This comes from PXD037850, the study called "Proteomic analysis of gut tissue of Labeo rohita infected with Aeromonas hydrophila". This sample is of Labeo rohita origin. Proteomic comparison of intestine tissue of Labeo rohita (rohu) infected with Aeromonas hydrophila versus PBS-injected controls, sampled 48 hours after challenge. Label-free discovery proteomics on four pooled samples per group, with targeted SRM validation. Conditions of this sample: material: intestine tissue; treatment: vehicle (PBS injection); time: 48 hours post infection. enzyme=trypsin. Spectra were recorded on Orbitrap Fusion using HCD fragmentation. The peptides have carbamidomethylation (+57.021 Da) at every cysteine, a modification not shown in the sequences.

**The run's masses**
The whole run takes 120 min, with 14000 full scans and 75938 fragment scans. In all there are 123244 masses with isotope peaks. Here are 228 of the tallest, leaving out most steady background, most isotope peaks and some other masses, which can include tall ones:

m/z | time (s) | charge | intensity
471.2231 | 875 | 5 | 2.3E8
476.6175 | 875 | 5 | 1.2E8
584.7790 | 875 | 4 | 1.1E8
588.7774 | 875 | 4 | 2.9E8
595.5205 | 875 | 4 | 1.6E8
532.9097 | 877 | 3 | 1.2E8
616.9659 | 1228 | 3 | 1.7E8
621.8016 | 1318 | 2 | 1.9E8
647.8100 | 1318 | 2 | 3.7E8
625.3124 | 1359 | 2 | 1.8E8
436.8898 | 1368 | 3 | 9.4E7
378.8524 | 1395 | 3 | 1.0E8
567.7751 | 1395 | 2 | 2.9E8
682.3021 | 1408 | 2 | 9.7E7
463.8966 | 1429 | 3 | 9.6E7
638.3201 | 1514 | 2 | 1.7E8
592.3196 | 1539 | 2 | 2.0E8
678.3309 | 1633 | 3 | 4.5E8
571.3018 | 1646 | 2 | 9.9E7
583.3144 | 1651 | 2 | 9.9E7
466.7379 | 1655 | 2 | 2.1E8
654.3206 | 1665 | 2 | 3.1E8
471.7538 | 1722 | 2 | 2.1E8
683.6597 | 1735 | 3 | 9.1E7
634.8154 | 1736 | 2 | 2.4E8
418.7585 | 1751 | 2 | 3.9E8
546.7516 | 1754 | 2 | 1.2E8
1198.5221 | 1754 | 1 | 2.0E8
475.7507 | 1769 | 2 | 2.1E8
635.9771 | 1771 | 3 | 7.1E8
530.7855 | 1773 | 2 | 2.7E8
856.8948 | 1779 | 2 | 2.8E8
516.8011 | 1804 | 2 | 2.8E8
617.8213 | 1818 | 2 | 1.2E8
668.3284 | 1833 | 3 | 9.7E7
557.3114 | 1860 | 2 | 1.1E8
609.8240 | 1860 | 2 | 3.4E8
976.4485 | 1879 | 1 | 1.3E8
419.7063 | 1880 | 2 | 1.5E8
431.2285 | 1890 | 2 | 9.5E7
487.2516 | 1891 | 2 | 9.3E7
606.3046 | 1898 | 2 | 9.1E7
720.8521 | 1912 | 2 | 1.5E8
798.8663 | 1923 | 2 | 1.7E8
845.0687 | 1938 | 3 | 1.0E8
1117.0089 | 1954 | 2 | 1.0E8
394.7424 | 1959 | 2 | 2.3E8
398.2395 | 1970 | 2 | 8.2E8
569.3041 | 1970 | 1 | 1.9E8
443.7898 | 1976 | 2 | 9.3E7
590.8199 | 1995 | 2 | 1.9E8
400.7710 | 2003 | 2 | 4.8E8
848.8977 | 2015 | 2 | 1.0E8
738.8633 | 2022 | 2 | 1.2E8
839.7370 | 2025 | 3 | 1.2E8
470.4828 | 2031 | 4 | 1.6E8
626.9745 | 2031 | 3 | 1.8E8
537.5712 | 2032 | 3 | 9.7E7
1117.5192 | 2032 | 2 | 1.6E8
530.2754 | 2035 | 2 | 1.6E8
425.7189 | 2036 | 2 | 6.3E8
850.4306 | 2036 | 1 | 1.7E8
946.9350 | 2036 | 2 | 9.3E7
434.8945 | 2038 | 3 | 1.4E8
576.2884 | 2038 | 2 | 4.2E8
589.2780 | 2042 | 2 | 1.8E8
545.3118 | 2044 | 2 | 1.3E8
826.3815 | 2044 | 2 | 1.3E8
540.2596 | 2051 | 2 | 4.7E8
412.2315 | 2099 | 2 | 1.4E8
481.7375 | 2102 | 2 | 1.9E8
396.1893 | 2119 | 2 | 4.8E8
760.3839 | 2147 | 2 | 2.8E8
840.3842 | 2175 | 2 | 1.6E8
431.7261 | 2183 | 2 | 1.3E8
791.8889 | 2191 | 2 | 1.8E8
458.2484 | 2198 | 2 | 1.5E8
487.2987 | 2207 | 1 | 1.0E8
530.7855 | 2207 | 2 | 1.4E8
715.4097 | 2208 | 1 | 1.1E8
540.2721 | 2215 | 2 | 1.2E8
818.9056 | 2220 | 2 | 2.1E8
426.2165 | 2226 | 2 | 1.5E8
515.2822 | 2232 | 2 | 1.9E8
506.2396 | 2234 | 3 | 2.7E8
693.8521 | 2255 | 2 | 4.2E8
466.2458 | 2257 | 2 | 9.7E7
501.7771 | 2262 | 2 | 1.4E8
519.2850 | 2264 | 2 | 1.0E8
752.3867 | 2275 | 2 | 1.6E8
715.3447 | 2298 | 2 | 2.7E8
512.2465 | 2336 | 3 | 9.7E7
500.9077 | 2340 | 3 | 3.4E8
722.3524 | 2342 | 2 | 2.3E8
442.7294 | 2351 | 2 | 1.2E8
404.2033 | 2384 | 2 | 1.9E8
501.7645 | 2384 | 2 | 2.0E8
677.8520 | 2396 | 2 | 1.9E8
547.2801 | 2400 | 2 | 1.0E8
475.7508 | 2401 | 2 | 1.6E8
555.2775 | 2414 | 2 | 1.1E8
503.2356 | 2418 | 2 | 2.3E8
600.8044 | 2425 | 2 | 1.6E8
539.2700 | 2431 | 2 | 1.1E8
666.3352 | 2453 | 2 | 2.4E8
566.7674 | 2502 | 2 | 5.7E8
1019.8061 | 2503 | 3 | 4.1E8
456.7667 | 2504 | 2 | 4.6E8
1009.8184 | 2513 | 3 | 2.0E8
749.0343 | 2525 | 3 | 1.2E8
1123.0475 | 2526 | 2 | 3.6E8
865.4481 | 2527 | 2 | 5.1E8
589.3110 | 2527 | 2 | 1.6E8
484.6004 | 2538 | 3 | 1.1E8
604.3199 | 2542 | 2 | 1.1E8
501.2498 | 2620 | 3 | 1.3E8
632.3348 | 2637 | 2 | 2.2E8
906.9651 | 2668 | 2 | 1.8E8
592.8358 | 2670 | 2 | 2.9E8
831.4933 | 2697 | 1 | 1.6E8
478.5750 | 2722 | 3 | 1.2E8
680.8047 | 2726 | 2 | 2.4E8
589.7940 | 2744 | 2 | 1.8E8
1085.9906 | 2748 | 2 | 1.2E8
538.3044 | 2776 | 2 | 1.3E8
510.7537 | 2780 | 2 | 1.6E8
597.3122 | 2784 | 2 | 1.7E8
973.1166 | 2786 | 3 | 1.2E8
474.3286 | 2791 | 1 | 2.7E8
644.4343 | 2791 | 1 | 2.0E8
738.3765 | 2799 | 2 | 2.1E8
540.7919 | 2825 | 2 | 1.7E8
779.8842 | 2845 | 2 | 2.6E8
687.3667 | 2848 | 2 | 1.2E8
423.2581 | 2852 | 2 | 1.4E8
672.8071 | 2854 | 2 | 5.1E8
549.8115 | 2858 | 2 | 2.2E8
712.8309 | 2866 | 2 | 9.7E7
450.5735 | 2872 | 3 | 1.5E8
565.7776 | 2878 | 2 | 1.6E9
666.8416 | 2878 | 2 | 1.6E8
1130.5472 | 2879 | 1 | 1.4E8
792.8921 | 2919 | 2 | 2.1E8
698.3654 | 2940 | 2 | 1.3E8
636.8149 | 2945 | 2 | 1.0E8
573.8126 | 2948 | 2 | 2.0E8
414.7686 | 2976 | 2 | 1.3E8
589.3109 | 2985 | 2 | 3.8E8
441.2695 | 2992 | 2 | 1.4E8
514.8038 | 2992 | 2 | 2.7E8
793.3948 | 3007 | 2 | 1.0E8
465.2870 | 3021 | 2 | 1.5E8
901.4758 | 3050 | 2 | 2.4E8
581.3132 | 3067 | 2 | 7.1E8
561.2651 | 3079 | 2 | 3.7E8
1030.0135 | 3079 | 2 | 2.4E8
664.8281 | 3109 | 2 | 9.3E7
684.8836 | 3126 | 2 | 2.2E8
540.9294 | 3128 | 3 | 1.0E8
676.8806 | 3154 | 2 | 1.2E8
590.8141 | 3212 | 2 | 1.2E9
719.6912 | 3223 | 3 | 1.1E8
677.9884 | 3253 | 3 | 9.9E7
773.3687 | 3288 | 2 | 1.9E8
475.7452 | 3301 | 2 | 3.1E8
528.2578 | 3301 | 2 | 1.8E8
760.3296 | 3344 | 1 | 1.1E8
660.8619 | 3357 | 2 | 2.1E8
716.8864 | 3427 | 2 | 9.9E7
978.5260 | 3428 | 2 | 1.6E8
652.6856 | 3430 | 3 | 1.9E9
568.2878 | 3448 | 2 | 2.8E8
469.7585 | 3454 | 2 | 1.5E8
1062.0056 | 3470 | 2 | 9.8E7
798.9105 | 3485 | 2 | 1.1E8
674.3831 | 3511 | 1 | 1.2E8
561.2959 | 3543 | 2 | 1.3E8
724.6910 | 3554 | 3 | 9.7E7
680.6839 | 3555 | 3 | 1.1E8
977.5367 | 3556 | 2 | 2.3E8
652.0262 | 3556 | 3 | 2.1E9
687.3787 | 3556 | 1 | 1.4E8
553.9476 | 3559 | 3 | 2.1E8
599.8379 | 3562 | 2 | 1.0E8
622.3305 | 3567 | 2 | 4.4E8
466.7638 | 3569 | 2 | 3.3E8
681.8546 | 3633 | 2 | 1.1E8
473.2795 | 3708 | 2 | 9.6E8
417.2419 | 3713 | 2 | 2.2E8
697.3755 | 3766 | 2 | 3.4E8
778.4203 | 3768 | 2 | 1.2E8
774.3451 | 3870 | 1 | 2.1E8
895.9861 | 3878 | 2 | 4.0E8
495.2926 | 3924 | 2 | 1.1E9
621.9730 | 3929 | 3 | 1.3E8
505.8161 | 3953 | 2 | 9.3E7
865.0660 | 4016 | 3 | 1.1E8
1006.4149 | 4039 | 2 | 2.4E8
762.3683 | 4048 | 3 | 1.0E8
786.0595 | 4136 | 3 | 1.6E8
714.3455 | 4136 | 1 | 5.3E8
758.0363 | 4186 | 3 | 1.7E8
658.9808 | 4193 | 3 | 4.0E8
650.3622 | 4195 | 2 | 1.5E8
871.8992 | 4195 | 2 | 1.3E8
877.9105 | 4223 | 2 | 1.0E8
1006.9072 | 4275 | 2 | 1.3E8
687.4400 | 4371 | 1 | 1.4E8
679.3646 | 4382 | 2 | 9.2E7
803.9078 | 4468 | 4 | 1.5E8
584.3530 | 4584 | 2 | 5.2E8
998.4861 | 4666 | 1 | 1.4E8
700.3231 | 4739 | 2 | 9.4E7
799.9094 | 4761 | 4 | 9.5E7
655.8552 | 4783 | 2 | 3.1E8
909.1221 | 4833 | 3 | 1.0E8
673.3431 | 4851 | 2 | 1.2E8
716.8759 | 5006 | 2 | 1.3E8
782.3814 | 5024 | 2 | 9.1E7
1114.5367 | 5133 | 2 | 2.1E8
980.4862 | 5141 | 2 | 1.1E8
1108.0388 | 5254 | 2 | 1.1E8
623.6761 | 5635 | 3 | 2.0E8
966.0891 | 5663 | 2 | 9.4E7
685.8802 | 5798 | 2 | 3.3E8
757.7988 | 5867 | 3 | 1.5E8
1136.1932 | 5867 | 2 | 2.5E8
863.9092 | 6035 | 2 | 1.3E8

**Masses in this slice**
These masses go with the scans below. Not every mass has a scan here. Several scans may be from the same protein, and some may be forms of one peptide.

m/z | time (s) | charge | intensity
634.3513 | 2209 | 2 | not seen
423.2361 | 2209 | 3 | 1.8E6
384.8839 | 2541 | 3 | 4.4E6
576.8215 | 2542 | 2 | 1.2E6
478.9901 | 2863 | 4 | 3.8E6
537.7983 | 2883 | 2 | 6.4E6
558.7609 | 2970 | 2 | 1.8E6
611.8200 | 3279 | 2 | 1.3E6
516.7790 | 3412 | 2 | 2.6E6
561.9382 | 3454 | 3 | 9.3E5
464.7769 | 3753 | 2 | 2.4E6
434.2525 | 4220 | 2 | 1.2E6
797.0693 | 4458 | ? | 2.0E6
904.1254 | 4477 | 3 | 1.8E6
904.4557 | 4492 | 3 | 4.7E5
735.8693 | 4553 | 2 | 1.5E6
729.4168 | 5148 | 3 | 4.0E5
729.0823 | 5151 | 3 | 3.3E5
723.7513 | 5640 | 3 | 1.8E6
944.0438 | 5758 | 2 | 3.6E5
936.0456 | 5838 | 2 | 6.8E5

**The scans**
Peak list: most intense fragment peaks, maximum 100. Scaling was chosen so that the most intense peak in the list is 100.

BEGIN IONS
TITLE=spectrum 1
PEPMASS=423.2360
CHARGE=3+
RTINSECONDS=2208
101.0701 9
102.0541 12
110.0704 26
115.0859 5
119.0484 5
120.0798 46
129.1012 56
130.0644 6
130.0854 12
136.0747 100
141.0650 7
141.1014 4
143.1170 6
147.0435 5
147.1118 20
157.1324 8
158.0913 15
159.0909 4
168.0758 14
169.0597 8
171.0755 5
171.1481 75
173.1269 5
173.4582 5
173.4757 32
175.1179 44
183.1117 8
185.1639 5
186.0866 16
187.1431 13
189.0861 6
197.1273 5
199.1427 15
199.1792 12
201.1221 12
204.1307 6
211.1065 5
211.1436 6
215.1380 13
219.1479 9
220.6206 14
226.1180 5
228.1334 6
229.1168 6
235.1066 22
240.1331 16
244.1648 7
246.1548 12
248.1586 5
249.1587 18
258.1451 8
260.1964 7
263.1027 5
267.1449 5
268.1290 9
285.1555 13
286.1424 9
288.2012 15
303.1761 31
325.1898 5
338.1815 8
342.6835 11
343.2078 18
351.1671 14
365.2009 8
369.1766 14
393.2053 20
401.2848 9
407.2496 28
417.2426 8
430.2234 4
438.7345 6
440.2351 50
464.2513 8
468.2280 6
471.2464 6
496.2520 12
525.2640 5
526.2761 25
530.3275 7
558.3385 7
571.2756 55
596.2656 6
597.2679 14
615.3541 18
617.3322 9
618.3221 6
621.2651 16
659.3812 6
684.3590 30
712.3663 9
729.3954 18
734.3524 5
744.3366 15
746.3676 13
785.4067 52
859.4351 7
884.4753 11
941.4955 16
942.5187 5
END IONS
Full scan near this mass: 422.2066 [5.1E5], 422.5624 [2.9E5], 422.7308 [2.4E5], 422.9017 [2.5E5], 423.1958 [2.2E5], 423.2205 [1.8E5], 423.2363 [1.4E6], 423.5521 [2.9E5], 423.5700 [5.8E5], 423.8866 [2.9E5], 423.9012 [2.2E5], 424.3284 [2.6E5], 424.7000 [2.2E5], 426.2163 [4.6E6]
Matched peaks: 175.1179 [y1 +R], 246.1548 [y2 +A], 303.1761 [y3 +G], 440.2351 [y4 +H], 220.6206 [y4^2], 571.2756 [y5 +M], 286.1424 [y5^2], 684.3590 [y6 +L], 342.6835 [y6^2], 785.4067 [y7 +T], 393.2053 [y7^2], 884.4753 [y8 +V], 941.4955 [y9 +G], 471.2464 [y9^2], 199.1427 [b2 +VV], 158.0913 [y1-NH3], 526.2761 [y10-H2O^2], 171.1481 [a2], 240.1331 [internal-GVT-H2O], 258.1451 [internal-GVT], 285.1555 [internal-VQG], 101.0701 [imm(Q)], 110.0704 [imm(H)]
Sequence: VVQGVTLMHGAR (secure, 99%)

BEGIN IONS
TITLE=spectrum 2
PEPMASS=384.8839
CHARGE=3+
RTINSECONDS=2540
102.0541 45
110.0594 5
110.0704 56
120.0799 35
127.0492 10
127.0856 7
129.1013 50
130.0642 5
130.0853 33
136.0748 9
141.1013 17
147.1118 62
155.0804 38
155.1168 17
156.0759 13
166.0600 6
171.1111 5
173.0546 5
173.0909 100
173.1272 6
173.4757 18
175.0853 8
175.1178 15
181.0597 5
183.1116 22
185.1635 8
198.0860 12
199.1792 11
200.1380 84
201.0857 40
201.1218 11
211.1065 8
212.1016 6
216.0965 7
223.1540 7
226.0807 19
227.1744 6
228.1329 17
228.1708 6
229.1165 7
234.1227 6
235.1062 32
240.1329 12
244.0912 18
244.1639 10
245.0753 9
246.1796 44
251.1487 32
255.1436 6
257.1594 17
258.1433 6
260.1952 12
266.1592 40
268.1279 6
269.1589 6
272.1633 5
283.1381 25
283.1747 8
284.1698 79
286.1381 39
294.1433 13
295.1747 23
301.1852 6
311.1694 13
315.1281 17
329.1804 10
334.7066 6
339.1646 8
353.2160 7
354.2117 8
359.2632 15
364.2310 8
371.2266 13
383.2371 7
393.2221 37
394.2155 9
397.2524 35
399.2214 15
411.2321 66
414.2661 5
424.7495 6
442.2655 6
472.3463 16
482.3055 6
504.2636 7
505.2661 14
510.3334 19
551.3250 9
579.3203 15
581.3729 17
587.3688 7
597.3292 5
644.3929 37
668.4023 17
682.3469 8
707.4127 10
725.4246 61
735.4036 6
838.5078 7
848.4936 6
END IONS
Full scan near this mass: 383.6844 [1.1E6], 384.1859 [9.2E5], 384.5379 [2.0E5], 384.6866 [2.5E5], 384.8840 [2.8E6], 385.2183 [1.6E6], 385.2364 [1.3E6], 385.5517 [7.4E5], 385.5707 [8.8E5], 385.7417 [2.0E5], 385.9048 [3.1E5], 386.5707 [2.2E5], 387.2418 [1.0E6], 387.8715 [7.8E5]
Matched peaks: 147.1118 [y1 +K], 284.1698 [y2 +H], 397.2524 [y3 +L], 510.3334 [y4 +L], 581.3729 [y5 +A], 668.4023 [y6 +S], 334.7066 [y6^2], 725.4246 [y7 +G], 838.5078 [y8 +L], 201.0857 [b2 +AE], 315.1281 [b3 +N], 129.1013 [y1-H2O], 130.0853 [y1-NH3], 266.1592 [y2-H2O], 707.4127 [y7-H2O], 354.2117 [y7-H2O^2], 173.0909 [a2], 198.0860 [internal-GSA-H2O], 216.0965 [internal-GSA], 240.1329 [internal-LGS-H2O], 258.1433 [internal-LGS], 329.1804 [internal-LGSA], 364.2310 [internal-LLH], 102.0541 [imm(E)], 110.0704 [imm(H)]
Sequence: AENLGSALLHK (secure, 99%)

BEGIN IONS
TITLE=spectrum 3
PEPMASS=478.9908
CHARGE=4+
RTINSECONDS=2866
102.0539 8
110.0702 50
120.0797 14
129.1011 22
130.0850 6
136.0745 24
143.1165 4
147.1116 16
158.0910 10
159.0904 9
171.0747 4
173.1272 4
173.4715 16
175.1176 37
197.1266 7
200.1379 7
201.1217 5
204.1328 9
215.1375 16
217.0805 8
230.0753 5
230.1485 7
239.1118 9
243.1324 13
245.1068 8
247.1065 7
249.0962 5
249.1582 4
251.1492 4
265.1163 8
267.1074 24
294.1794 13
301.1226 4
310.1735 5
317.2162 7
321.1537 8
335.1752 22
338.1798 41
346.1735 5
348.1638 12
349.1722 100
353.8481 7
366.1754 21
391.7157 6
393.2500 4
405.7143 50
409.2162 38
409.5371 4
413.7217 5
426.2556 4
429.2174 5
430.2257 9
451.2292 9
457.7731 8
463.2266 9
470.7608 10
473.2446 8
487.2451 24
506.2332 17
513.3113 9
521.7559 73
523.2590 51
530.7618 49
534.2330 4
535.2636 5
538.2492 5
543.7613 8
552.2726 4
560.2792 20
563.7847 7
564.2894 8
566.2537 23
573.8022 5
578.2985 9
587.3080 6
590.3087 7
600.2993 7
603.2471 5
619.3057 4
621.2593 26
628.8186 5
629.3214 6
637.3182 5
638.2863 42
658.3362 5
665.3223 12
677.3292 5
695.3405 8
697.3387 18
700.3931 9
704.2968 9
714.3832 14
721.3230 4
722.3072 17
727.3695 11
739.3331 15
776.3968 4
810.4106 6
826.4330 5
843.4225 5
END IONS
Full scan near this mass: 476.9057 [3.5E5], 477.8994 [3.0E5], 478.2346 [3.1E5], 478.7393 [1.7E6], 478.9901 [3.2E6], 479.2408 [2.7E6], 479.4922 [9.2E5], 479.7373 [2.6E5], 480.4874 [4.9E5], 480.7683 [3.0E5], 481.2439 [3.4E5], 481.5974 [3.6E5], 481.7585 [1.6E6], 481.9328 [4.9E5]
Matched peaks: 147.1116 [y1 +K], 204.1328 [y2 +G], 317.2162 [y3 +I], 590.3087 [y6 +TGD], 727.3695 [y7 +H], 826.4330 [y8 +V], 413.7217 [y8^2], 338.1798 [y9^3 +W], 563.7847 [y11^2 +GG], 230.1485 [b2 +TK], 430.2257 [b4 +EA], 658.3362 [b6 +LD], 129.1011 [y1-H2O], 130.0850 [y1-NH3], 321.1537 [b6-NH3^2], 102.0539 [imm(E)], 110.0702 [imm(H)], 159.0904 [imm(W)], 564.2894 [y11^2+i]
Sequence: TKEALDEGGWVHTGDIGK (secure, 99%)
Further peaks fit a co-eluting peptide: HEVPPHIYSITDNAYR, charge 4, m/z 478.74; its peaks: 175.1176 [y1], 267.1074 [b2], 366.1754 [b3], 409.2162 [y3], 463.2266 [b4], 523.2590 [y4], 560.2792 [b5], 638.2863 [y5], 697.3387 [b6], 739.3331 [y6]

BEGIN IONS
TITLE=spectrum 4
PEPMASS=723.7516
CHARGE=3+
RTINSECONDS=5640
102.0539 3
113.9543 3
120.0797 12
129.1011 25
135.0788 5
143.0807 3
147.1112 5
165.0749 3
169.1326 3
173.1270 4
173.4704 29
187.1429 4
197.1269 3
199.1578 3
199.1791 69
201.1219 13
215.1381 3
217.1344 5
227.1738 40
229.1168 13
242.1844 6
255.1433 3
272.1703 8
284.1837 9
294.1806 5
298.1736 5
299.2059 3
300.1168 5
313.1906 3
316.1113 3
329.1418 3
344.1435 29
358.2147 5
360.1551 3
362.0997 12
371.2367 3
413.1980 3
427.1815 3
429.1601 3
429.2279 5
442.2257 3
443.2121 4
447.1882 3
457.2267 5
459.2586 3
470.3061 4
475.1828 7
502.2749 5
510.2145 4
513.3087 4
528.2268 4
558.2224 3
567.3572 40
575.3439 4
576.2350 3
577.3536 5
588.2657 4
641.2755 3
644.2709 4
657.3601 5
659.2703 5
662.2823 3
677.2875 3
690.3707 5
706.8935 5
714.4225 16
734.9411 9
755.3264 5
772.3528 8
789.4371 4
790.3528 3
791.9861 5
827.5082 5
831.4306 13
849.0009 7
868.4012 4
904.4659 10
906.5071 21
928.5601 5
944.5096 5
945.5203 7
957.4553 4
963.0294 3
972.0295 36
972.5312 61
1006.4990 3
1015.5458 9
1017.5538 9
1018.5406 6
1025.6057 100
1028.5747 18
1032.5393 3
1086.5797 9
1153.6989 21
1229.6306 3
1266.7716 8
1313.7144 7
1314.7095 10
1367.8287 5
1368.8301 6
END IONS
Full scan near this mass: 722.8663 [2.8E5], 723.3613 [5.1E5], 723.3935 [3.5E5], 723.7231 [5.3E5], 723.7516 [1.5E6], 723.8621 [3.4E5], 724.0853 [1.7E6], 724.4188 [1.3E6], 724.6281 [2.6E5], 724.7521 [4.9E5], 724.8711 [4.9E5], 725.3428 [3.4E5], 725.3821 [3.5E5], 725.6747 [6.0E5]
Matched peaks: 272.1703 [y2 +PR], 371.2367 [y3 +V], 470.3061 [y4 +V], 567.3572 [y5 +P], 284.1837 [y5^2], 714.4225 [y6 +F], 827.5082 [y7 +I], 928.5601 [y8 +T], 1025.6057 [y9 +P], 513.3087 [y9^2], 1153.6989 [y10 +K], 577.3536 [y10^2], 1266.7716 [y11 +L], 1367.8287 [y12 +T], 734.9411 [y13^2 +T], 849.0009 [y15^2 +DL], 906.5071 [y16^2 +D], 972.0295 [y17^2 +M], 1028.5747 [y18^2 +L], 227.1738 [b2 +IL], 358.2147 [b3 +M], 588.2657 [b5 +DD], 255.1433 [y2-NH3], 963.0294 [y17-H2O^2], 199.1791 [a2], 169.1326 [internal-PV-CO], 187.1429 [internal-LT-CO], 197.1269 [internal-PV], 201.1219 [internal-DL-CO], 215.1381 [internal-LT], 229.1168 [internal-DL], 242.1844 [internal-LK], 344.1435 [internal-DDL], 360.1551 [internal-LMD], 362.0997 [internal-MDD], 459.2586 [internal-PTIF], 475.1828 [internal-LMDD], 120.0797 [imm(F)], 972.5312 [y17^2+i], 1368.8301 [y12+i]
Sequence: ILMDDLTTLKPTIFPVVPR (secure, 99%)

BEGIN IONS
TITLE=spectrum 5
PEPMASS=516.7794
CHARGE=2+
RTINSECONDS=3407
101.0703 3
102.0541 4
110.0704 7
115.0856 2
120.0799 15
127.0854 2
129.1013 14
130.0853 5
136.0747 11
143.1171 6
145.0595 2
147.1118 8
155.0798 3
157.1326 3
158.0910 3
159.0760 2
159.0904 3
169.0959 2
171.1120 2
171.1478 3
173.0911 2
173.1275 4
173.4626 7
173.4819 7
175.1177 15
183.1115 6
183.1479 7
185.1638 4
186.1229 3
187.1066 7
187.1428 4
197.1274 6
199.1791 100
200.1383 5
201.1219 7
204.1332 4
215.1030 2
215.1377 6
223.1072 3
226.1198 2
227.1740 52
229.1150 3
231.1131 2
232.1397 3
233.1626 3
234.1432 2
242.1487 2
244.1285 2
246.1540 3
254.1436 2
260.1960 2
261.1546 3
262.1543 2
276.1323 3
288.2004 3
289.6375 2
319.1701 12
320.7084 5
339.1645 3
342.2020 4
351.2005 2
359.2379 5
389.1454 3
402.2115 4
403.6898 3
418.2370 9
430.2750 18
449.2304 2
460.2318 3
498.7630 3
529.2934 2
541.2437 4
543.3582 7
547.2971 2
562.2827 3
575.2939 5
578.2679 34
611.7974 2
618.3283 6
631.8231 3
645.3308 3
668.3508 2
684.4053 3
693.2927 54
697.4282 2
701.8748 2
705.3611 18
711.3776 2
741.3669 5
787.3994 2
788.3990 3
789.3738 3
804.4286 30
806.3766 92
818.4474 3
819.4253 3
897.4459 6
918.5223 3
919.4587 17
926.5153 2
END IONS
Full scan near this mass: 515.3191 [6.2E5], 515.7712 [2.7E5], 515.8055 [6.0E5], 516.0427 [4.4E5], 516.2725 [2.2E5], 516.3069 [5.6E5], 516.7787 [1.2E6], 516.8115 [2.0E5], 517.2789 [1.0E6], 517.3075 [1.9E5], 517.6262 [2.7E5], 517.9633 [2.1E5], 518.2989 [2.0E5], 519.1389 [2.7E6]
Matched peaks: 175.1177 [y1 +R], 232.1397 [y2 +G], 319.1701 [y3 +S], 418.2370 [y4 +V], 578.2679 [y5 +C], 289.6375 [y5^2], 693.2927 [y6 +D], 806.3766 [y7 +L], 403.6898 [y7^2], 919.4587 [y8 +L], 460.2318 [y8^2], 227.1740 [b2 +LL], 158.0910 [y1-NH3], 199.1791 [a2], 145.0595 [internal-SG], 169.0959 [internal-VS-H2O], 187.1066 [internal-VS], 201.1219 [internal-LD-CO], 229.1150 [internal-LD], 244.1285 [internal-VSG], 342.2020 [internal-LLD], 389.1454 [internal-LDC]
Sequence: LLLDCVSGR (probable, 85%); LILDCVSGR (outside chance, 15%)
These differ only by I and L, which have the same mass.

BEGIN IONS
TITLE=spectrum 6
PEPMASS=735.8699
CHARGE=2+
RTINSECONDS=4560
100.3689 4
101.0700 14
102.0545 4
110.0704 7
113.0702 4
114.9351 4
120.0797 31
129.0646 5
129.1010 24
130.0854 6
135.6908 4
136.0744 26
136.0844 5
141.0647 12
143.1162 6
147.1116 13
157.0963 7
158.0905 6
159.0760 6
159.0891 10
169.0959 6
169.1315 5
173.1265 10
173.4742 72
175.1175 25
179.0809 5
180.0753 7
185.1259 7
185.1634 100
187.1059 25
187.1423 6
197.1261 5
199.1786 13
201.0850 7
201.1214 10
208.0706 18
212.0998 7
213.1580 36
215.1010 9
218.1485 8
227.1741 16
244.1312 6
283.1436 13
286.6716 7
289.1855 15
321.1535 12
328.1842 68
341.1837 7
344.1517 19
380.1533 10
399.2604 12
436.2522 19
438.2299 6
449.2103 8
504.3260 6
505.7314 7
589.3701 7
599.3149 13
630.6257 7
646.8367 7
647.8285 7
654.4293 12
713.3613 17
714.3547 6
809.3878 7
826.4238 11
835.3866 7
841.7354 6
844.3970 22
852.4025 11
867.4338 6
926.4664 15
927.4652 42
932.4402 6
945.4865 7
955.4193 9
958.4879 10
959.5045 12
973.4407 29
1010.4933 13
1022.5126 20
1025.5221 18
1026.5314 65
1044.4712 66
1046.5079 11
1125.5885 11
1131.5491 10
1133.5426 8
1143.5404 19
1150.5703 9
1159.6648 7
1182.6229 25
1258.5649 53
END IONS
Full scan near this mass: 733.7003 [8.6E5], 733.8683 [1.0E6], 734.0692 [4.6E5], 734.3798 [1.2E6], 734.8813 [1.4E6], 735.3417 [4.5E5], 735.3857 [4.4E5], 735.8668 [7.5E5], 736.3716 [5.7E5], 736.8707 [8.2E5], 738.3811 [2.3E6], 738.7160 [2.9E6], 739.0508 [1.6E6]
Matched peaks: 147.1116 [y1 +K], 218.1485 [y2 +A], 289.1855 [y3 +A], 436.2522 [y4 +F], 599.3149 [y5 +Y], 713.3613 [y6 +N], 844.3970 [y7 +M], 973.4407 [y8 +E], 1044.4712 [y9 +A], 1143.5404 [y10 +V], 1258.5649 [y11 +D], 213.1580 [b2 +LV], 328.1842 [b3 +D], 129.1010 [y1-H2O], 130.0854 [y1-NH3], 201.1214 [y2-NH3], 955.4193 [y8-H2O], 185.1634 [a2], 102.0545 [imm(E)], 120.0797 [imm(F)], 136.0744 [imm(Y)]
Sequence: LVDVAEMNYFAAK (secure, 99%)

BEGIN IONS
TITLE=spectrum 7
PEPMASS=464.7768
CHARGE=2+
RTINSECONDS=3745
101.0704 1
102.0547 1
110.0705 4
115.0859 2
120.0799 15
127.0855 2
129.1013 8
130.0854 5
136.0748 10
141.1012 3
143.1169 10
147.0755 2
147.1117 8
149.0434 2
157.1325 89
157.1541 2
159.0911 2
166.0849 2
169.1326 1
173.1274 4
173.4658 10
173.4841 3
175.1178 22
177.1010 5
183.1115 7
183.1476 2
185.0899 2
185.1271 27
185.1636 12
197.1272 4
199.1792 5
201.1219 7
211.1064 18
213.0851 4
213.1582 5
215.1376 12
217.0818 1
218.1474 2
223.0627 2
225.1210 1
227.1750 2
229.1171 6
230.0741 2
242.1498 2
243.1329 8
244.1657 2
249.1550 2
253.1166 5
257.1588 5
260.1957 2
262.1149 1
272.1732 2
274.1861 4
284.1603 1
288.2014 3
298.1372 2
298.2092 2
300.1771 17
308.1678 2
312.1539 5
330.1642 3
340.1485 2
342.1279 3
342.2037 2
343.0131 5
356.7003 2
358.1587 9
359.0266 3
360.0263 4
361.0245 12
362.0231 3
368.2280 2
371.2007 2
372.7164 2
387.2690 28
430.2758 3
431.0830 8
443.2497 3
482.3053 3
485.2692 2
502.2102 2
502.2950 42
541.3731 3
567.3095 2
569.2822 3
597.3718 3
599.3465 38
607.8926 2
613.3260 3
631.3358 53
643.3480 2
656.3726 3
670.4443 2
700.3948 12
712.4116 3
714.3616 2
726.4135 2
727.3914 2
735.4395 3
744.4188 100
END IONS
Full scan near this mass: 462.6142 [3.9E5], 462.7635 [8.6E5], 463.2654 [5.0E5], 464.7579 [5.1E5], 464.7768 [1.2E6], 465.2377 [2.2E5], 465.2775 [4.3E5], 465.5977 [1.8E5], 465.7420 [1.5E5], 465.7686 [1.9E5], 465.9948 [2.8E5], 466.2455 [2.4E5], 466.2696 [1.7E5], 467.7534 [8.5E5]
Matched peaks: 175.1178 [y1 +R], 274.1861 [y2 +V], 387.2690 [y3 +I], 502.2950 [y4 +D], 631.3358 [y5 +E], 744.4188 [y6 +L], 372.7164 [y6^2], 185.1271 [b2 +AI], 298.2092 [b3 +L], 257.1588 [y2-NH3], 485.2692 [y4-NH3], 613.3260 [y5-H2O], 726.4135 [y6-H2O], 727.3914 [y6-NH3], 157.1325 [a2], 185.1636 [internal-IV-CO], 199.1792 [internal-IL-CO], 201.1219 [internal-DI-CO], 213.1582 [internal-IV], 215.1376 [internal-LE-CO], 225.1210 [internal-LE-H2O], 227.1750 [internal-IL], 229.1171 [internal-DI], 243.1329 [internal-LE], 340.1485 [internal-LED-H2O], 358.1587 [internal-LED], 102.0547 [imm(E)]
Sequence: AILEDIVR (secure, 99%)

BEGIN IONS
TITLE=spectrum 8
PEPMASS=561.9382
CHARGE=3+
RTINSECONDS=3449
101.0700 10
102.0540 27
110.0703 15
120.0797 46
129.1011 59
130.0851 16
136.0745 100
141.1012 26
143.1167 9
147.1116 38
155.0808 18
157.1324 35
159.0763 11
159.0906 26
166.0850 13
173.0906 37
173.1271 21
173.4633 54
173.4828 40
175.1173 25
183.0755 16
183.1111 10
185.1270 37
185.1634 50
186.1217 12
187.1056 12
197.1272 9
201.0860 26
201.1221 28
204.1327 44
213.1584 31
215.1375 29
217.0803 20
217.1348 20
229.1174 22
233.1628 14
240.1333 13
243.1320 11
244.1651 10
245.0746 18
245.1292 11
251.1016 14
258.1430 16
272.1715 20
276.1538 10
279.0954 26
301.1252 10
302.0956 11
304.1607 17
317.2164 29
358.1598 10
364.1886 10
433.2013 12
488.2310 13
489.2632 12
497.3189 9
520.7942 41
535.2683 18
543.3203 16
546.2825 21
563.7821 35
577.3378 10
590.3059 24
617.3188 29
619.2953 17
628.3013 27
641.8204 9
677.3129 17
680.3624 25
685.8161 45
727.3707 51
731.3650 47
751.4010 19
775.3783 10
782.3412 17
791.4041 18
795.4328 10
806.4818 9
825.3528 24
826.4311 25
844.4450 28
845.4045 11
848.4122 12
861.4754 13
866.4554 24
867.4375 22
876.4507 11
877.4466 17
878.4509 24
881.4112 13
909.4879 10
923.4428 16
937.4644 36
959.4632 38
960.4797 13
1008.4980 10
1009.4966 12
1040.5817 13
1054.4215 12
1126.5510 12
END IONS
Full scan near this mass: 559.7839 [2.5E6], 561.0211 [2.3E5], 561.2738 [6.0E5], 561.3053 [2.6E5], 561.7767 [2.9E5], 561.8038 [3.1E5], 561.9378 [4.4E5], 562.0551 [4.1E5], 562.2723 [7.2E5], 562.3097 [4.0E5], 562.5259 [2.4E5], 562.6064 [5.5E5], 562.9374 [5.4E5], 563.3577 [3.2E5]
Against scan 3, this peptide measures about 229.14 Da lighter. Shared peaks include scan 3's y1, y2, y3, y6, y7, y8 and y11^2. Shifted by that mass: scan 3's b4 to 201.0860 (b2 here).
Matched peaks: 147.1116 [y1 +K], 204.1327 [y2 +G], 317.2164 [y3 +I], 489.2632 [y5 +GD], 590.3059 [y6 +T], 727.3707 [y7 +H], 364.1886 [y7^2], 826.4311 [y8 +V], 535.2683 [y10^2 +GW], 1126.5510 [y11 +G], 563.7821 [y11^2], 628.3013 [y12^2 +E], 685.8161 [y13^2 +D], 201.0860 [b2 +EA], 129.1011 [y1-H2O], 130.0851 [y1-NH3], 186.1217 [y2-H2O], 187.1056 [y2-NH3], 619.2953 [y12-H2O^2], 183.0755 [b2-H2O], 102.0540 [a1], 173.0906 [a2], 301.1252 [internal-GGW], 302.0956 [internal-DEG], 358.1598 [internal-LDE], 110.0703 [imm(H)], 159.0906 [imm(W)]
Sequence: EALDEGGWVHTGDIGK (secure, 99%)

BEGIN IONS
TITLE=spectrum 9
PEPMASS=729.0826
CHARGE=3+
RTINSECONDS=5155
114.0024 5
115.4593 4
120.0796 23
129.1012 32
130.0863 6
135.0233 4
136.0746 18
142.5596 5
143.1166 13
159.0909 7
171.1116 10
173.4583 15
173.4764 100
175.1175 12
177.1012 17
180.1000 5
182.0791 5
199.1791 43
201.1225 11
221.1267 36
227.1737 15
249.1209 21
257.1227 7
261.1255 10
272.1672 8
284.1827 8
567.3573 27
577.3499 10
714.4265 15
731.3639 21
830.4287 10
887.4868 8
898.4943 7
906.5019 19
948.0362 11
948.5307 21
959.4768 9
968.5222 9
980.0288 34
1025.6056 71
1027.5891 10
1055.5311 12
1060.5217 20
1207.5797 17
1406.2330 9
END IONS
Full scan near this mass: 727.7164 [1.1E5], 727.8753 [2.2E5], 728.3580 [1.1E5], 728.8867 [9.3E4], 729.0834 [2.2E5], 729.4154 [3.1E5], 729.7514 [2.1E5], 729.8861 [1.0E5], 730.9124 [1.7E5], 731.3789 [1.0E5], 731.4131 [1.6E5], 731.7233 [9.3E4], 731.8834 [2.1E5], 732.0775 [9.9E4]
Against scan 4, this peptide measures about 15.99 Da heavier. Shared peaks include that scan's b2, y2, y5, y5^2, y6, y9, y10^2 and y16^2. Shifted by that mass, divided by the ion's charge: that scan's y17^2 to 980.0288.
Matched peaks: 175.1175 [y1 +R], 272.1672 [y2 +P], 567.3573 [y5 +PVV], 284.1827 [y5^2], 714.4265 [y6 +F], 1025.6056 [y9 +PTI], 577.3499 [y10^2 +K], 906.5019 [y16^2], 980.0288 [y17^2 +M[Oxidation]], 227.1737 [b2 +IL], 968.5222 [b9-CH4SO], 948.5307 [b17-H2O^2], 199.1791 [a2], 261.1255 [internal-LM[Oxidation]], 120.0796 [imm(F)]
Sequence: ILM[Oxidation]DDLTTLKPTIFPVVPR (probable, 90%)

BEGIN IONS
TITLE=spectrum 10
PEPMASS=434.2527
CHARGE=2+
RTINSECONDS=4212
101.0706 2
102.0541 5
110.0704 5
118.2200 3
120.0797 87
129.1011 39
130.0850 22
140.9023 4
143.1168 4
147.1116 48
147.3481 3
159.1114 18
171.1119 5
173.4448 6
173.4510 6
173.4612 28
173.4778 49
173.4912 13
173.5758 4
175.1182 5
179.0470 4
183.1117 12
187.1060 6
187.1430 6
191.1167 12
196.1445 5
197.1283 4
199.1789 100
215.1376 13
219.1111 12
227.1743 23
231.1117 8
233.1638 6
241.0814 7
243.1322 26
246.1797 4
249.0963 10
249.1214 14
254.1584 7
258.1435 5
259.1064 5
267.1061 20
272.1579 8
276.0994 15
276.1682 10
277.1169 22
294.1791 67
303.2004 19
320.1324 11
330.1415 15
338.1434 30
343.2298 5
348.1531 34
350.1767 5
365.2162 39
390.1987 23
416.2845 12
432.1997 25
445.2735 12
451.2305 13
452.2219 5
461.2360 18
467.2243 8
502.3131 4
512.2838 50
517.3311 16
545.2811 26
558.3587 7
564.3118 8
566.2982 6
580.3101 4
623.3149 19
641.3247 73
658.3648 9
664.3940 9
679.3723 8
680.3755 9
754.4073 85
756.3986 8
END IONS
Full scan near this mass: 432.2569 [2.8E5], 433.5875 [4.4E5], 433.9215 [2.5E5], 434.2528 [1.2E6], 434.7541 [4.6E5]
Matched peaks: 147.1116 [y1 +K], 294.1791 [y2 +F], 365.2162 [y3 +A], 512.2838 [y4 +F], 641.3247 [y5 +E], 754.4073 [y6 +L], 227.1743 [b2 +IL], 129.1011 [y1-H2O], 130.0850 [y1-NH3], 276.1682 [y2-H2O], 623.3149 [y5-H2O], 199.1789 [a2], 191.1167 [internal-FA-CO], 215.1376 [internal-LE-CO], 219.1111 [internal-FA], 243.1322 [internal-LE], 249.1214 [internal-EF-CO], 259.1064 [internal-EF-H2O], 277.1169 [internal-EF], 330.1415 [internal-EFA-H2O], 348.1531 [internal-EFA], 390.1987 [internal-LEF], 461.2360 [internal-LEFA], 102.0541 [imm(E)], 120.0797 [imm(F)]
Sequence: ILEFAFK (secure, 99%)
Further peaks fit a co-eluting peptide: EHALLAFTLGVK, charge 3, m/z 433.59; its peaks: 246.1797 [y2], 267.1061 [b2], 303.2004 [y3], 338.1434 [b3], 416.2845 [y4], 517.3311 [y5], 564.3118 [b5], 664.3940 [y6]

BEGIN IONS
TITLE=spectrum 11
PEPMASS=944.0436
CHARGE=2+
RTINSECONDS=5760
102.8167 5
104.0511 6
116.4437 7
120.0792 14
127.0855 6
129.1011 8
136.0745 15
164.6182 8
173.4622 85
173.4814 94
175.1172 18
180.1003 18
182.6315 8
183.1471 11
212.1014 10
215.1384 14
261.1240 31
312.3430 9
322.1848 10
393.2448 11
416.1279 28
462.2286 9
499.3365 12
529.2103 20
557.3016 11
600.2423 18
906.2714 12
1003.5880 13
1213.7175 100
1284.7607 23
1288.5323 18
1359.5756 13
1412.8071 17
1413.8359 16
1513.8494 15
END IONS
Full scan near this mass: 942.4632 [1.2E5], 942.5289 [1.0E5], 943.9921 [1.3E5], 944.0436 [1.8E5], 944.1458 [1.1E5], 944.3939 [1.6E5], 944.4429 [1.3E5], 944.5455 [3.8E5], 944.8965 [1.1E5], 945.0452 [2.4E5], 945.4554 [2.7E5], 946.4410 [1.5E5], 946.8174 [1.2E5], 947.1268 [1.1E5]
Matched peaks: 175.1172 [y1 +R], 1003.5880 [y9], 1213.7175 [y11 +PI], 1284.7607 [y12 +A], 1412.8071 [y14 +GA], 1513.8494 [y15 +T], 261.1240 [b2 +LM[Oxidation]], 104.0511 [imm(M)], 120.0792 [imm(F)]
Sequence: LM[Oxidation]ITGAAPISAPVLTFLR (probable, 90%)

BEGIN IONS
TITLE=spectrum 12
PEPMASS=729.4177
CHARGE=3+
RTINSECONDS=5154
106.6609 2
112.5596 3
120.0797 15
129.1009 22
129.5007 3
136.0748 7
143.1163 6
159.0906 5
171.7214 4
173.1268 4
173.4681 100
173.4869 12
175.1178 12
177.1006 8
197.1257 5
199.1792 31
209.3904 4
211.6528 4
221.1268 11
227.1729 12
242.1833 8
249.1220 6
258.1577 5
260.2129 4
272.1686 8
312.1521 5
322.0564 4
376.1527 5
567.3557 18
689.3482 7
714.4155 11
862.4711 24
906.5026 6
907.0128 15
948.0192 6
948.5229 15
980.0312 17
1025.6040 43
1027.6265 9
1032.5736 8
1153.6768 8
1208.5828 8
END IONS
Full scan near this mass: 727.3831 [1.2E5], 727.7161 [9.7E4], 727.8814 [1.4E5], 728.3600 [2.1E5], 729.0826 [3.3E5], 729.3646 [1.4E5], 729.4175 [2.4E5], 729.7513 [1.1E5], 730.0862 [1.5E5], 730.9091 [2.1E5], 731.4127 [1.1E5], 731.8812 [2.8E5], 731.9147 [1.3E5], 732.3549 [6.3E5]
Matched peaks: 175.1178 [y1 +R], 272.1686 [y2 +P], 567.3557 [y5 +PVV], 714.4155 [y6 +F], 1025.6040 [y9 +PTI], 906.5026 [y16^2], 980.0312 [y17^2 +M[Oxidation]], 227.1729 [b2 +IL], 948.0192 [y17-CH4SO^2], 948.5229 [b17-H2O^2], 199.1792 [a2], 376.1527 [internal-LM[Oxidation]D], 120.0797 [imm(F)]
Sequence: ILM[Oxidation]DDLTTLKPTIFPVVPR picked at isotope +1 (probable, 90%)

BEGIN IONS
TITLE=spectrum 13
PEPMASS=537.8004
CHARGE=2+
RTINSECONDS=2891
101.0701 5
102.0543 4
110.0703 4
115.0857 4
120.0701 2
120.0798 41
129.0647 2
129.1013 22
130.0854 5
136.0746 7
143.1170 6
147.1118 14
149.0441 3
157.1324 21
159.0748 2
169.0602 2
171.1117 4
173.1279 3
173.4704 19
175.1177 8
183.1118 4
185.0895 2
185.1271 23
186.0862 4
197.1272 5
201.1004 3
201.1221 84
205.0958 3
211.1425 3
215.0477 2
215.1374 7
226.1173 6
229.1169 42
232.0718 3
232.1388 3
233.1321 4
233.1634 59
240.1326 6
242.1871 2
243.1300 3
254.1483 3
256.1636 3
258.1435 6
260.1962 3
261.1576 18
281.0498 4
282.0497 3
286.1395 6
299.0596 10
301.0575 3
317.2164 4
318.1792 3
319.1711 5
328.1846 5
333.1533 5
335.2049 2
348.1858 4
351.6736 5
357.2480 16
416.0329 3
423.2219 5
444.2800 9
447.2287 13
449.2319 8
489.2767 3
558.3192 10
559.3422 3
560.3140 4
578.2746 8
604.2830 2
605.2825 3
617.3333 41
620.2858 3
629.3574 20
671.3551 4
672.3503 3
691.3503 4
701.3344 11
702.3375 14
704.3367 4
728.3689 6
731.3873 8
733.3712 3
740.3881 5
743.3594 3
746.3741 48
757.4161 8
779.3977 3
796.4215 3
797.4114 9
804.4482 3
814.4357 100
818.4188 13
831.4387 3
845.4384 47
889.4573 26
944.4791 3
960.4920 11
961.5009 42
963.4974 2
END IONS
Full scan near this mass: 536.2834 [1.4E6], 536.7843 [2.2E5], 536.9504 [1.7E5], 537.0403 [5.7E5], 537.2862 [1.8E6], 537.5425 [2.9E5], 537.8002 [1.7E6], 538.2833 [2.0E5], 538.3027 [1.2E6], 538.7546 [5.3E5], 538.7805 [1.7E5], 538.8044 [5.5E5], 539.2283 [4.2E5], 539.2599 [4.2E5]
Matched peaks: 147.1118 [y1 +K], 260.1962 [y2 +L], 357.2480 [y3 +P], 444.2800 [y4 +S], 558.3192 [y5 +N], 629.3574 [y6 +A], 757.4161 [y7 +Q], 814.4357 [y8 +G], 961.5009 [y9 +F], 261.1576 [b2 +IF], 318.1792 [b3 +G], 129.1013 [y1-H2O], 130.0854 [y1-NH3], 242.1871 [y2-H2O], 740.3881 [y7-NH3], 796.4215 [y8-H2O], 797.4114 [y8-NH3], 944.4791 [y9-NH3], 233.1634 [a2], 333.1533 [internal-FGQ], 101.0701 [imm(Q)], 120.0798 [imm(F)]
Sequence: IFGQANSPLK (secure, 99%)

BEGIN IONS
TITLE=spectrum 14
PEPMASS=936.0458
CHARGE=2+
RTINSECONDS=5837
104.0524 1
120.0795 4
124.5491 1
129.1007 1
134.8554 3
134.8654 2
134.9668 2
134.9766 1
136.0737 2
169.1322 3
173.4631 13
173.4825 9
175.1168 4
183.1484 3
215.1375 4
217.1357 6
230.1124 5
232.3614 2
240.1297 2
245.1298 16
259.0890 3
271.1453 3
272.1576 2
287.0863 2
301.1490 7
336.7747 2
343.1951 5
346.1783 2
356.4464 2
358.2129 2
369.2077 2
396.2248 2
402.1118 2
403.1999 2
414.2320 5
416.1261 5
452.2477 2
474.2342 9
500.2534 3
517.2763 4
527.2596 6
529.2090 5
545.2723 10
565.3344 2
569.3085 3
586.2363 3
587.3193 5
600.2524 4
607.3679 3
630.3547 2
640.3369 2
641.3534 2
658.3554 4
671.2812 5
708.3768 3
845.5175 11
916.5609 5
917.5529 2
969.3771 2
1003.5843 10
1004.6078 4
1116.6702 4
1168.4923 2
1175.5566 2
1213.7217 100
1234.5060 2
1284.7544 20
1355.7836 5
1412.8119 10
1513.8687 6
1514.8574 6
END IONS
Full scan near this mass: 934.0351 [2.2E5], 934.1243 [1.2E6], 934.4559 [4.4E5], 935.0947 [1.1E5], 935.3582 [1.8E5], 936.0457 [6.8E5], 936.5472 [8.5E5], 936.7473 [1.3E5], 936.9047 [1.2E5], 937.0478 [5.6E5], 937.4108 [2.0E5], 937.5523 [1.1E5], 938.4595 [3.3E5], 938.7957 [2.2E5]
Relative to scan 11, the neutral mass is about 16.00 Da lighter. The peaks in common include that scan's y1, y9, y11, y12, y14 and y15. Shifted by that mass: scan 11's b2 to 245.1298.
Matched peaks: 175.1168 [y1 +R], 845.5175 [y7], 916.5609 [y8 +A], 1003.5843 [y9 +S], 1116.6702 [y10 +I], 1213.7217 [y11 +P], 607.3679 [y11^2], 1284.7544 [y12 +A], 1355.7836 [y13 +A], 1412.8119 [y14 +G], 1513.8687 [y15 +T], 245.1298 [b2 +LM], 358.2129 [b3 +I], 587.3193 [b6 +TGA], 658.3554 [b7 +A], 569.3085 [b6-H2O], 640.3369 [b7-H2O], 217.1357 [a2], 630.3547 [a7], 215.1375 [internal-IT], 230.1124 [internal-TGA], 272.1576 [internal-ITG], 301.1490 [internal-TGAA], 343.1951 [internal-ITGA], 346.1783 [internal-MIT], 369.2077 [internal-APIS], 403.1999 [internal-MITG], 104.0524 [imm(M)], 120.0795 [imm(F)]
Sequence: LMITGAAPISAPVLTFLR (secure, 99%)

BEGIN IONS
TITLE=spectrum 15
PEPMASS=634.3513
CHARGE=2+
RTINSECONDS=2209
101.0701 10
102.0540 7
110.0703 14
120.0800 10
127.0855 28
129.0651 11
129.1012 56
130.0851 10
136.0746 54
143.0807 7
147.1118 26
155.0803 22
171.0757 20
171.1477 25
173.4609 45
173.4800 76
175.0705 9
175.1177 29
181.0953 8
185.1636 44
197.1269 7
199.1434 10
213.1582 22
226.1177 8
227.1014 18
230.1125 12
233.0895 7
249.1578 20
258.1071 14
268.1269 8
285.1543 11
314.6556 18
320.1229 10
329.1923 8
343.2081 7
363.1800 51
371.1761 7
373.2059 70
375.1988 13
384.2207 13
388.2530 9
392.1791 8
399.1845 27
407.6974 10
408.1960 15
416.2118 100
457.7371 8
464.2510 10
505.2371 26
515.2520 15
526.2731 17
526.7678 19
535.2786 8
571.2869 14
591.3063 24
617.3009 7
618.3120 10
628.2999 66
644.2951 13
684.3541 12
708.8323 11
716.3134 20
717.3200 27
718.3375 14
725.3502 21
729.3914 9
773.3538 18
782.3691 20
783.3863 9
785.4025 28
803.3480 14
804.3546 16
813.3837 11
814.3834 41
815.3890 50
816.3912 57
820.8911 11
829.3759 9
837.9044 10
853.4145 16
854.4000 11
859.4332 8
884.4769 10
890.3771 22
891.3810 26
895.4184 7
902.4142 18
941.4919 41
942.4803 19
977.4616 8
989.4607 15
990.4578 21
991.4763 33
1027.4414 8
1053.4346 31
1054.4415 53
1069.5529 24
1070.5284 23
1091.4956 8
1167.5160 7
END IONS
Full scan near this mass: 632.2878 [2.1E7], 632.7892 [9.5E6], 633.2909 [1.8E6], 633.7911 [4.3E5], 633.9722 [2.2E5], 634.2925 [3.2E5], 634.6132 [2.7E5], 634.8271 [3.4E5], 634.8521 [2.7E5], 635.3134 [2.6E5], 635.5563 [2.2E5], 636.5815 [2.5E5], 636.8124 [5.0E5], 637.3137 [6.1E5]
Same neutral mass as scan 1, in a different charge state and at about the same time. Shared peaks include scan 1's b2, y1, y6, y7, y8 and y9.
Matched peaks: 175.1177 [y1 +R], 684.3541 [y6], 785.4025 [y7 +T], 884.4769 [y8 +V], 941.4919 [y9 +G], 1069.5529 [y10 +Q], 535.2786 [y10^2], 199.1434 [b2 +VV], 384.2207 [b4 +QG], 526.2731 [y10-H2O^2], 526.7678 [y10-NH3^2], 171.1477 [a2], 101.0701 [imm(Q)], 110.0703 [imm(H)]
Sequence: VVQGVTLMHGAR (probable, 90%)

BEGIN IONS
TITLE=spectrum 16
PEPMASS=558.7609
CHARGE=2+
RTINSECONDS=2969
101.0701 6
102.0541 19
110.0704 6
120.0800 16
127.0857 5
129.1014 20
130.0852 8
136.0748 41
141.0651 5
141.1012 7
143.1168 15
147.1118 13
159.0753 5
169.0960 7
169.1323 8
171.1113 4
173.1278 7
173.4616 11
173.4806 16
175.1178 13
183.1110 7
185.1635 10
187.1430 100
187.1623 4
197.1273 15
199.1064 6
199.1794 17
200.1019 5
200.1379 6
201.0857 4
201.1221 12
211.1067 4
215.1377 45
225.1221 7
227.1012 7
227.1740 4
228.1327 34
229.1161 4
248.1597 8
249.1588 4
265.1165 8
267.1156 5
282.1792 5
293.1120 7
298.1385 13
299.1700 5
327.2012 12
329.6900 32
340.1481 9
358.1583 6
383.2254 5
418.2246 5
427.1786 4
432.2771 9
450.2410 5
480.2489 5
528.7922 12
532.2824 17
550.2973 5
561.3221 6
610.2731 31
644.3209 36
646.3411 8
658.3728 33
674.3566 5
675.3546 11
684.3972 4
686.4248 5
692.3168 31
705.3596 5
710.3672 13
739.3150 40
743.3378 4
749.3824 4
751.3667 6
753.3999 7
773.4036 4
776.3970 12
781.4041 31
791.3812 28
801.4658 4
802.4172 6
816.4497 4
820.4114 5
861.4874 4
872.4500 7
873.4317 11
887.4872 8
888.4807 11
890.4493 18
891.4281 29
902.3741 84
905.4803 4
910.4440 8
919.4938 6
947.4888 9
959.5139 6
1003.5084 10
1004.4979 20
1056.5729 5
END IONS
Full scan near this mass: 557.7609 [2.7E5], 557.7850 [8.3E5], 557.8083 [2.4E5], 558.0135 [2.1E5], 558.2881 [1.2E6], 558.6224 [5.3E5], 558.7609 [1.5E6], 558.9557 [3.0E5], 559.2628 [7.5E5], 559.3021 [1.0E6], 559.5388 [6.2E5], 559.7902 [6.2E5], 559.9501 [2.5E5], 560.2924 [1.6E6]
Matched peaks: 175.1178 [y1 +R], 450.2410 [y3 +FQ], 610.2731 [y4 +C], 739.3150 [y5 +E], 902.3741 [y6 +Y], 215.1377 [b2 +TL], 197.1273 [b2-H2O], 187.1430 [a2], 101.0701 [imm(Q)], 102.0541 [imm(E)], 120.0800 [imm(F)], 136.0748 [imm(Y)]
Sequence: TLYECFQR (secure, 99%)

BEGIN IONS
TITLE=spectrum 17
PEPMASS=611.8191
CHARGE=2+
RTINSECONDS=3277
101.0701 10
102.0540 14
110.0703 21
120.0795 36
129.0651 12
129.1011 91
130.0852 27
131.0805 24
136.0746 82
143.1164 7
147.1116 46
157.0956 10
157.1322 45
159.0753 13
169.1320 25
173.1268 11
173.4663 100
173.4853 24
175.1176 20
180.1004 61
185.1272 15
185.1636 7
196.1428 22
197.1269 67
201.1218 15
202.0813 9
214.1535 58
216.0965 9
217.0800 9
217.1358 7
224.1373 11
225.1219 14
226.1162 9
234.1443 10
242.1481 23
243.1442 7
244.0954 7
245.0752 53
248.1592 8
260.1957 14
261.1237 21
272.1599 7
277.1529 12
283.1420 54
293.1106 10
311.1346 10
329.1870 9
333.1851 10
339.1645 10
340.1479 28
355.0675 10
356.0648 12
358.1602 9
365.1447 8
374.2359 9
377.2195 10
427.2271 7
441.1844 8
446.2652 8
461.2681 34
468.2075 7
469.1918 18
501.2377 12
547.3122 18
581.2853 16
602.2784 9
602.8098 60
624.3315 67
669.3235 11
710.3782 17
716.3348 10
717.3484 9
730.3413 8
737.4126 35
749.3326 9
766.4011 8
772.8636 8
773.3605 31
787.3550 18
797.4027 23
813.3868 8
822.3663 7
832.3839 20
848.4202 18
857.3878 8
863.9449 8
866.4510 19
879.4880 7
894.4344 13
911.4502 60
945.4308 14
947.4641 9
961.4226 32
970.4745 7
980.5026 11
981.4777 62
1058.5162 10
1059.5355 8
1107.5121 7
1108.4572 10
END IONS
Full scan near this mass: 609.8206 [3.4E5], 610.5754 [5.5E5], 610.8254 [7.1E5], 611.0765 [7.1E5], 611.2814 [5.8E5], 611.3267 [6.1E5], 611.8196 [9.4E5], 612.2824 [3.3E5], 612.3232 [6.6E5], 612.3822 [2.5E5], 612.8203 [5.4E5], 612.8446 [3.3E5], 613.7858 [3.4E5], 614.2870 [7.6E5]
Matched peaks: 147.1116 [y1 +K], 260.1957 [y2 +I], 374.2359 [y3 +N], 461.2681 [y4 +S], 624.3315 [y5 +Y], 737.4126 [y6 +L], 866.4510 [y7 +E], 981.4777 [y8 +D], 242.1481 [b2 +QI], 129.1011 [y1-H2O], 130.0852 [y1-NH3], 224.1373 [b2-H2O], 225.1219 [b2-NH3], 339.1645 [b3-H2O], 340.1479 [b3-NH3], 468.2075 [b4-H2O], 469.1918 [b4-NH3], 581.2853 [b5-H2O], 945.4308 [b8-H2O], 1058.5162 [b9-H2O], 101.0701 [a1], 214.1535 [a2], 602.8098 [parent-H2O^2], 358.1602 [internal-IDE], 365.1447 [internal-YSN], 102.0540 [imm(E)], 136.0746 [imm(Y)]
Sequence: QIDELYSNIK (secure, 99%)
Further peaks fit a co-eluting peptide: YFNSYTITGR, charge 2, m/z 611.30; its peaks: 175.1176 [y1], 311.1346 [b2], 333.1851 [y3], 446.2652 [y4], 547.3122 [y5], 710.3782 [y6], 911.4502 [y8]

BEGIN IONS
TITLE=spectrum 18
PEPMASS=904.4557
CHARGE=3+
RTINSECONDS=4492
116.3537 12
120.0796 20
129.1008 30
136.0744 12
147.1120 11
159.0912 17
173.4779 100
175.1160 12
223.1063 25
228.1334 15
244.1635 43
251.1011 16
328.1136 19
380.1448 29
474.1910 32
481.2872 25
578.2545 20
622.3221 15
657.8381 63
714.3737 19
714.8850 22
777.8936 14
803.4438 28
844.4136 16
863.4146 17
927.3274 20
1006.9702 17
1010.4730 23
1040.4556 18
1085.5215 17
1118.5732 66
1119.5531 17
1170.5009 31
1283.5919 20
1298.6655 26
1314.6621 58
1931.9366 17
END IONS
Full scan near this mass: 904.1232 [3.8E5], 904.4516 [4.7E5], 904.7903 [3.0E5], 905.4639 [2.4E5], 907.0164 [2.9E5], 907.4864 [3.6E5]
Matched peaks: 147.1120 [y1 +K], 244.1635 [y2 +P], 863.4146 [y9], 1010.4730 [y10 +F], 1170.5009 [y11 +C], 1283.5919 [y12 +I], 481.2872 [b4], 803.4438 [b7 +PPQ], 622.3221 [b11^2], 1314.6621 [b12 +A], 657.8381 [b12^2], 714.3737 [b13^2 +I], 129.1008 [y1-H2O], 1931.9366 [b17-NH3], 328.1136 [internal-PDD], 120.0796 [imm(F)]
Sequence: QRPVPPQPDDLAIICFTSGTTGDPK picked at isotope +1 (probable, 90%)

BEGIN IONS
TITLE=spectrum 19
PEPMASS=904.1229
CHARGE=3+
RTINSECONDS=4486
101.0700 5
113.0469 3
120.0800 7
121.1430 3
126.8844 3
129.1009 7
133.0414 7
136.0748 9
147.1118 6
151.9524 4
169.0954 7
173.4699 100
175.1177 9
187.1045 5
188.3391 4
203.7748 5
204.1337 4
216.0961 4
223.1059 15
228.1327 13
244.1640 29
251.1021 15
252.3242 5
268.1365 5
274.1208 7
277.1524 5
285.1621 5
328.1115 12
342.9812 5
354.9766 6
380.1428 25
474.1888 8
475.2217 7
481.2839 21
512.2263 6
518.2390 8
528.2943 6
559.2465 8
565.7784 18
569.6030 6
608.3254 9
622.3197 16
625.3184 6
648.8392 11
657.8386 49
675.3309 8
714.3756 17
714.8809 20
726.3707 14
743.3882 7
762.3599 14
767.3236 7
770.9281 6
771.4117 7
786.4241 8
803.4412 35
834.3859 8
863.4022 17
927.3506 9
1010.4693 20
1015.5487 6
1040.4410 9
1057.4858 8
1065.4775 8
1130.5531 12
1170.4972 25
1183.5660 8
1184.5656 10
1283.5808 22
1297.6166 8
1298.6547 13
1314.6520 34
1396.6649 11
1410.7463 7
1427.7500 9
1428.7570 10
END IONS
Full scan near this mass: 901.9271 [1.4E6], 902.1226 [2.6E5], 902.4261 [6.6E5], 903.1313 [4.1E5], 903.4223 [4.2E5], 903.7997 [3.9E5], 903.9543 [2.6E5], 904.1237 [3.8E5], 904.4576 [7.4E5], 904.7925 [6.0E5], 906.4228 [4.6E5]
Matched peaks: 147.1118 [y1 +K], 244.1640 [y2 +P], 675.3309 [y7], 762.3599 [y8 +S], 863.4022 [y9 +T], 1010.4693 [y10 +F], 1170.4972 [y11 +C], 1283.5808 [y12 +I], 1396.6649 [y13 +I], 285.1621 [b2 +QR], 481.2839 [b4 +PV], 803.4412 [b7 +PPQ], 1130.5531 [b10 +PDD], 565.7784 [b10^2], 622.3197 [b11^2 +L], 657.8386 [b12^2 +A], 1427.7500 [b13 +I], 714.3756 [b13^2], 770.9281 [b14^2 +I], 129.1009 [y1-H2O], 268.1365 [b2-NH3], 786.4241 [b7-NH3], 648.8392 [b12-H2O^2], 101.0700 [a1], 274.1208 [internal-IC], 328.1115 [internal-PDD], 625.3184 [internal-PDDLAI], 120.0800 [imm(F)], 133.0414 [imm(C(cam))], 714.8809 [b13^2+i], 1428.7570 [b13+i]
Sequence: QRPVPPQPDDLAIICFTSGTTGDPK (secure, 99%)

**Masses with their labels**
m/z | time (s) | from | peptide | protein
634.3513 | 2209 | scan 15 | VVQGVTLMHGAR | Long-chain-fatty-acid--CoA ligase (A0ABQ8M2L5)
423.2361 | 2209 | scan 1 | VVQGVTLMHGAR | Long-chain-fatty-acid--CoA ligase (A0ABQ8M2L5)
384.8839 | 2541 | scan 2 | AENLGSALLHK | Long-chain-fatty-acid--CoA ligase (A0ABQ8M2L5)
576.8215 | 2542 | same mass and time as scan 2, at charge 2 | AENLGSALLHK | Long-chain-fatty-acid--CoA ligase (A0ABQ8M2L5)
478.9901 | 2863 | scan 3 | TKEALDEGGWVHTGDIGK | Long-chain-fatty-acid--CoA ligase (A0ABQ8M2L5)
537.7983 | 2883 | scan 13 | IFGQANSPLK | Long-chain-fatty-acid--CoA ligase (A0ABQ8M2L5)
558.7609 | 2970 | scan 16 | TLYECFQR | Long-chain-fatty-acid--CoA ligase (A0ABQ8M2L5)
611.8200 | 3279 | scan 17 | QIDELYSNIK | Long-chain-fatty-acid--CoA ligase (A0ABQ8M2L5)
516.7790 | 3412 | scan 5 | LLLDCVSGR | Long-chain-fatty-acid--CoA ligase (A0ABQ8M2L5)
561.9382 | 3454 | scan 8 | EALDEGGWVHTGDIGK | Long-chain-fatty-acid--CoA ligase (A0ABQ8M2L5)
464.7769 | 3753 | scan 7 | AILEDIVR | Long-chain-fatty-acid--CoA ligase (A0ABQ8M2L5)
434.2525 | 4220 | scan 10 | ILEFAFK | Long-chain-fatty-acid--CoA ligase (A0ABQ8M2L5)
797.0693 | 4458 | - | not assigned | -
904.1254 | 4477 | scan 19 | QRPVPPQPDDLAIICFTSGTTGDPK | Long-chain-fatty-acid--CoA ligase (A0ABQ8M2L5)
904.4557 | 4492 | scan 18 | QRPVPPQPDDLAIICFTSGTTGDPK picked at isotope +1 | Long-chain-fatty-acid--CoA ligase (A0ABQ8M2L5)
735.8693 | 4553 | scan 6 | LVDVAEMNYFAAK | Long-chain-fatty-acid--CoA ligase (A0ABQ8M2L5)
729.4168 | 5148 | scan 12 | ILM[Oxidation]DDLTTLKPTIFPVVPR picked at isotope +1 | Long-chain-fatty-acid--CoA ligase (A0ABQ8M2L5)
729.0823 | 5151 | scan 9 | ILM[Oxidation]DDLTTLKPTIFPVVPR | Long-chain-fatty-acid--CoA ligase (A0ABQ8M2L5)
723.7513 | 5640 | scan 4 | ILMDDLTTLKPTIFPVVPR | Long-chain-fatty-acid--CoA ligase (A0ABQ8M2L5)
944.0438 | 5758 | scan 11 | LM[Oxidation]ITGAAPISAPVLTFLR | Long-chain-fatty-acid--CoA ligase (A0ABQ8M2L5)
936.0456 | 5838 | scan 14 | LMITGAAPISAPVLTFLR | Long-chain-fatty-acid--CoA ligase (A0ABQ8M2L5)

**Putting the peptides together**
- Scans 1, 2, 3, 4, 5, 6, 7, 8, 9, 10, 11, 12, 13, 14, 15, 16, 17, 18 and 19: 14 peptides of Long-chain-fatty-acid--CoA ligase (H4Q32_021217, A0ABQ8M2L5). These scans cover residues 103-110, 142-152, 220-228, 271-295, 340-351, 361-379, 388-397, 400-406, 441-458, 502-514, 537-554, 644-651 and 699-708 of its 709 residues.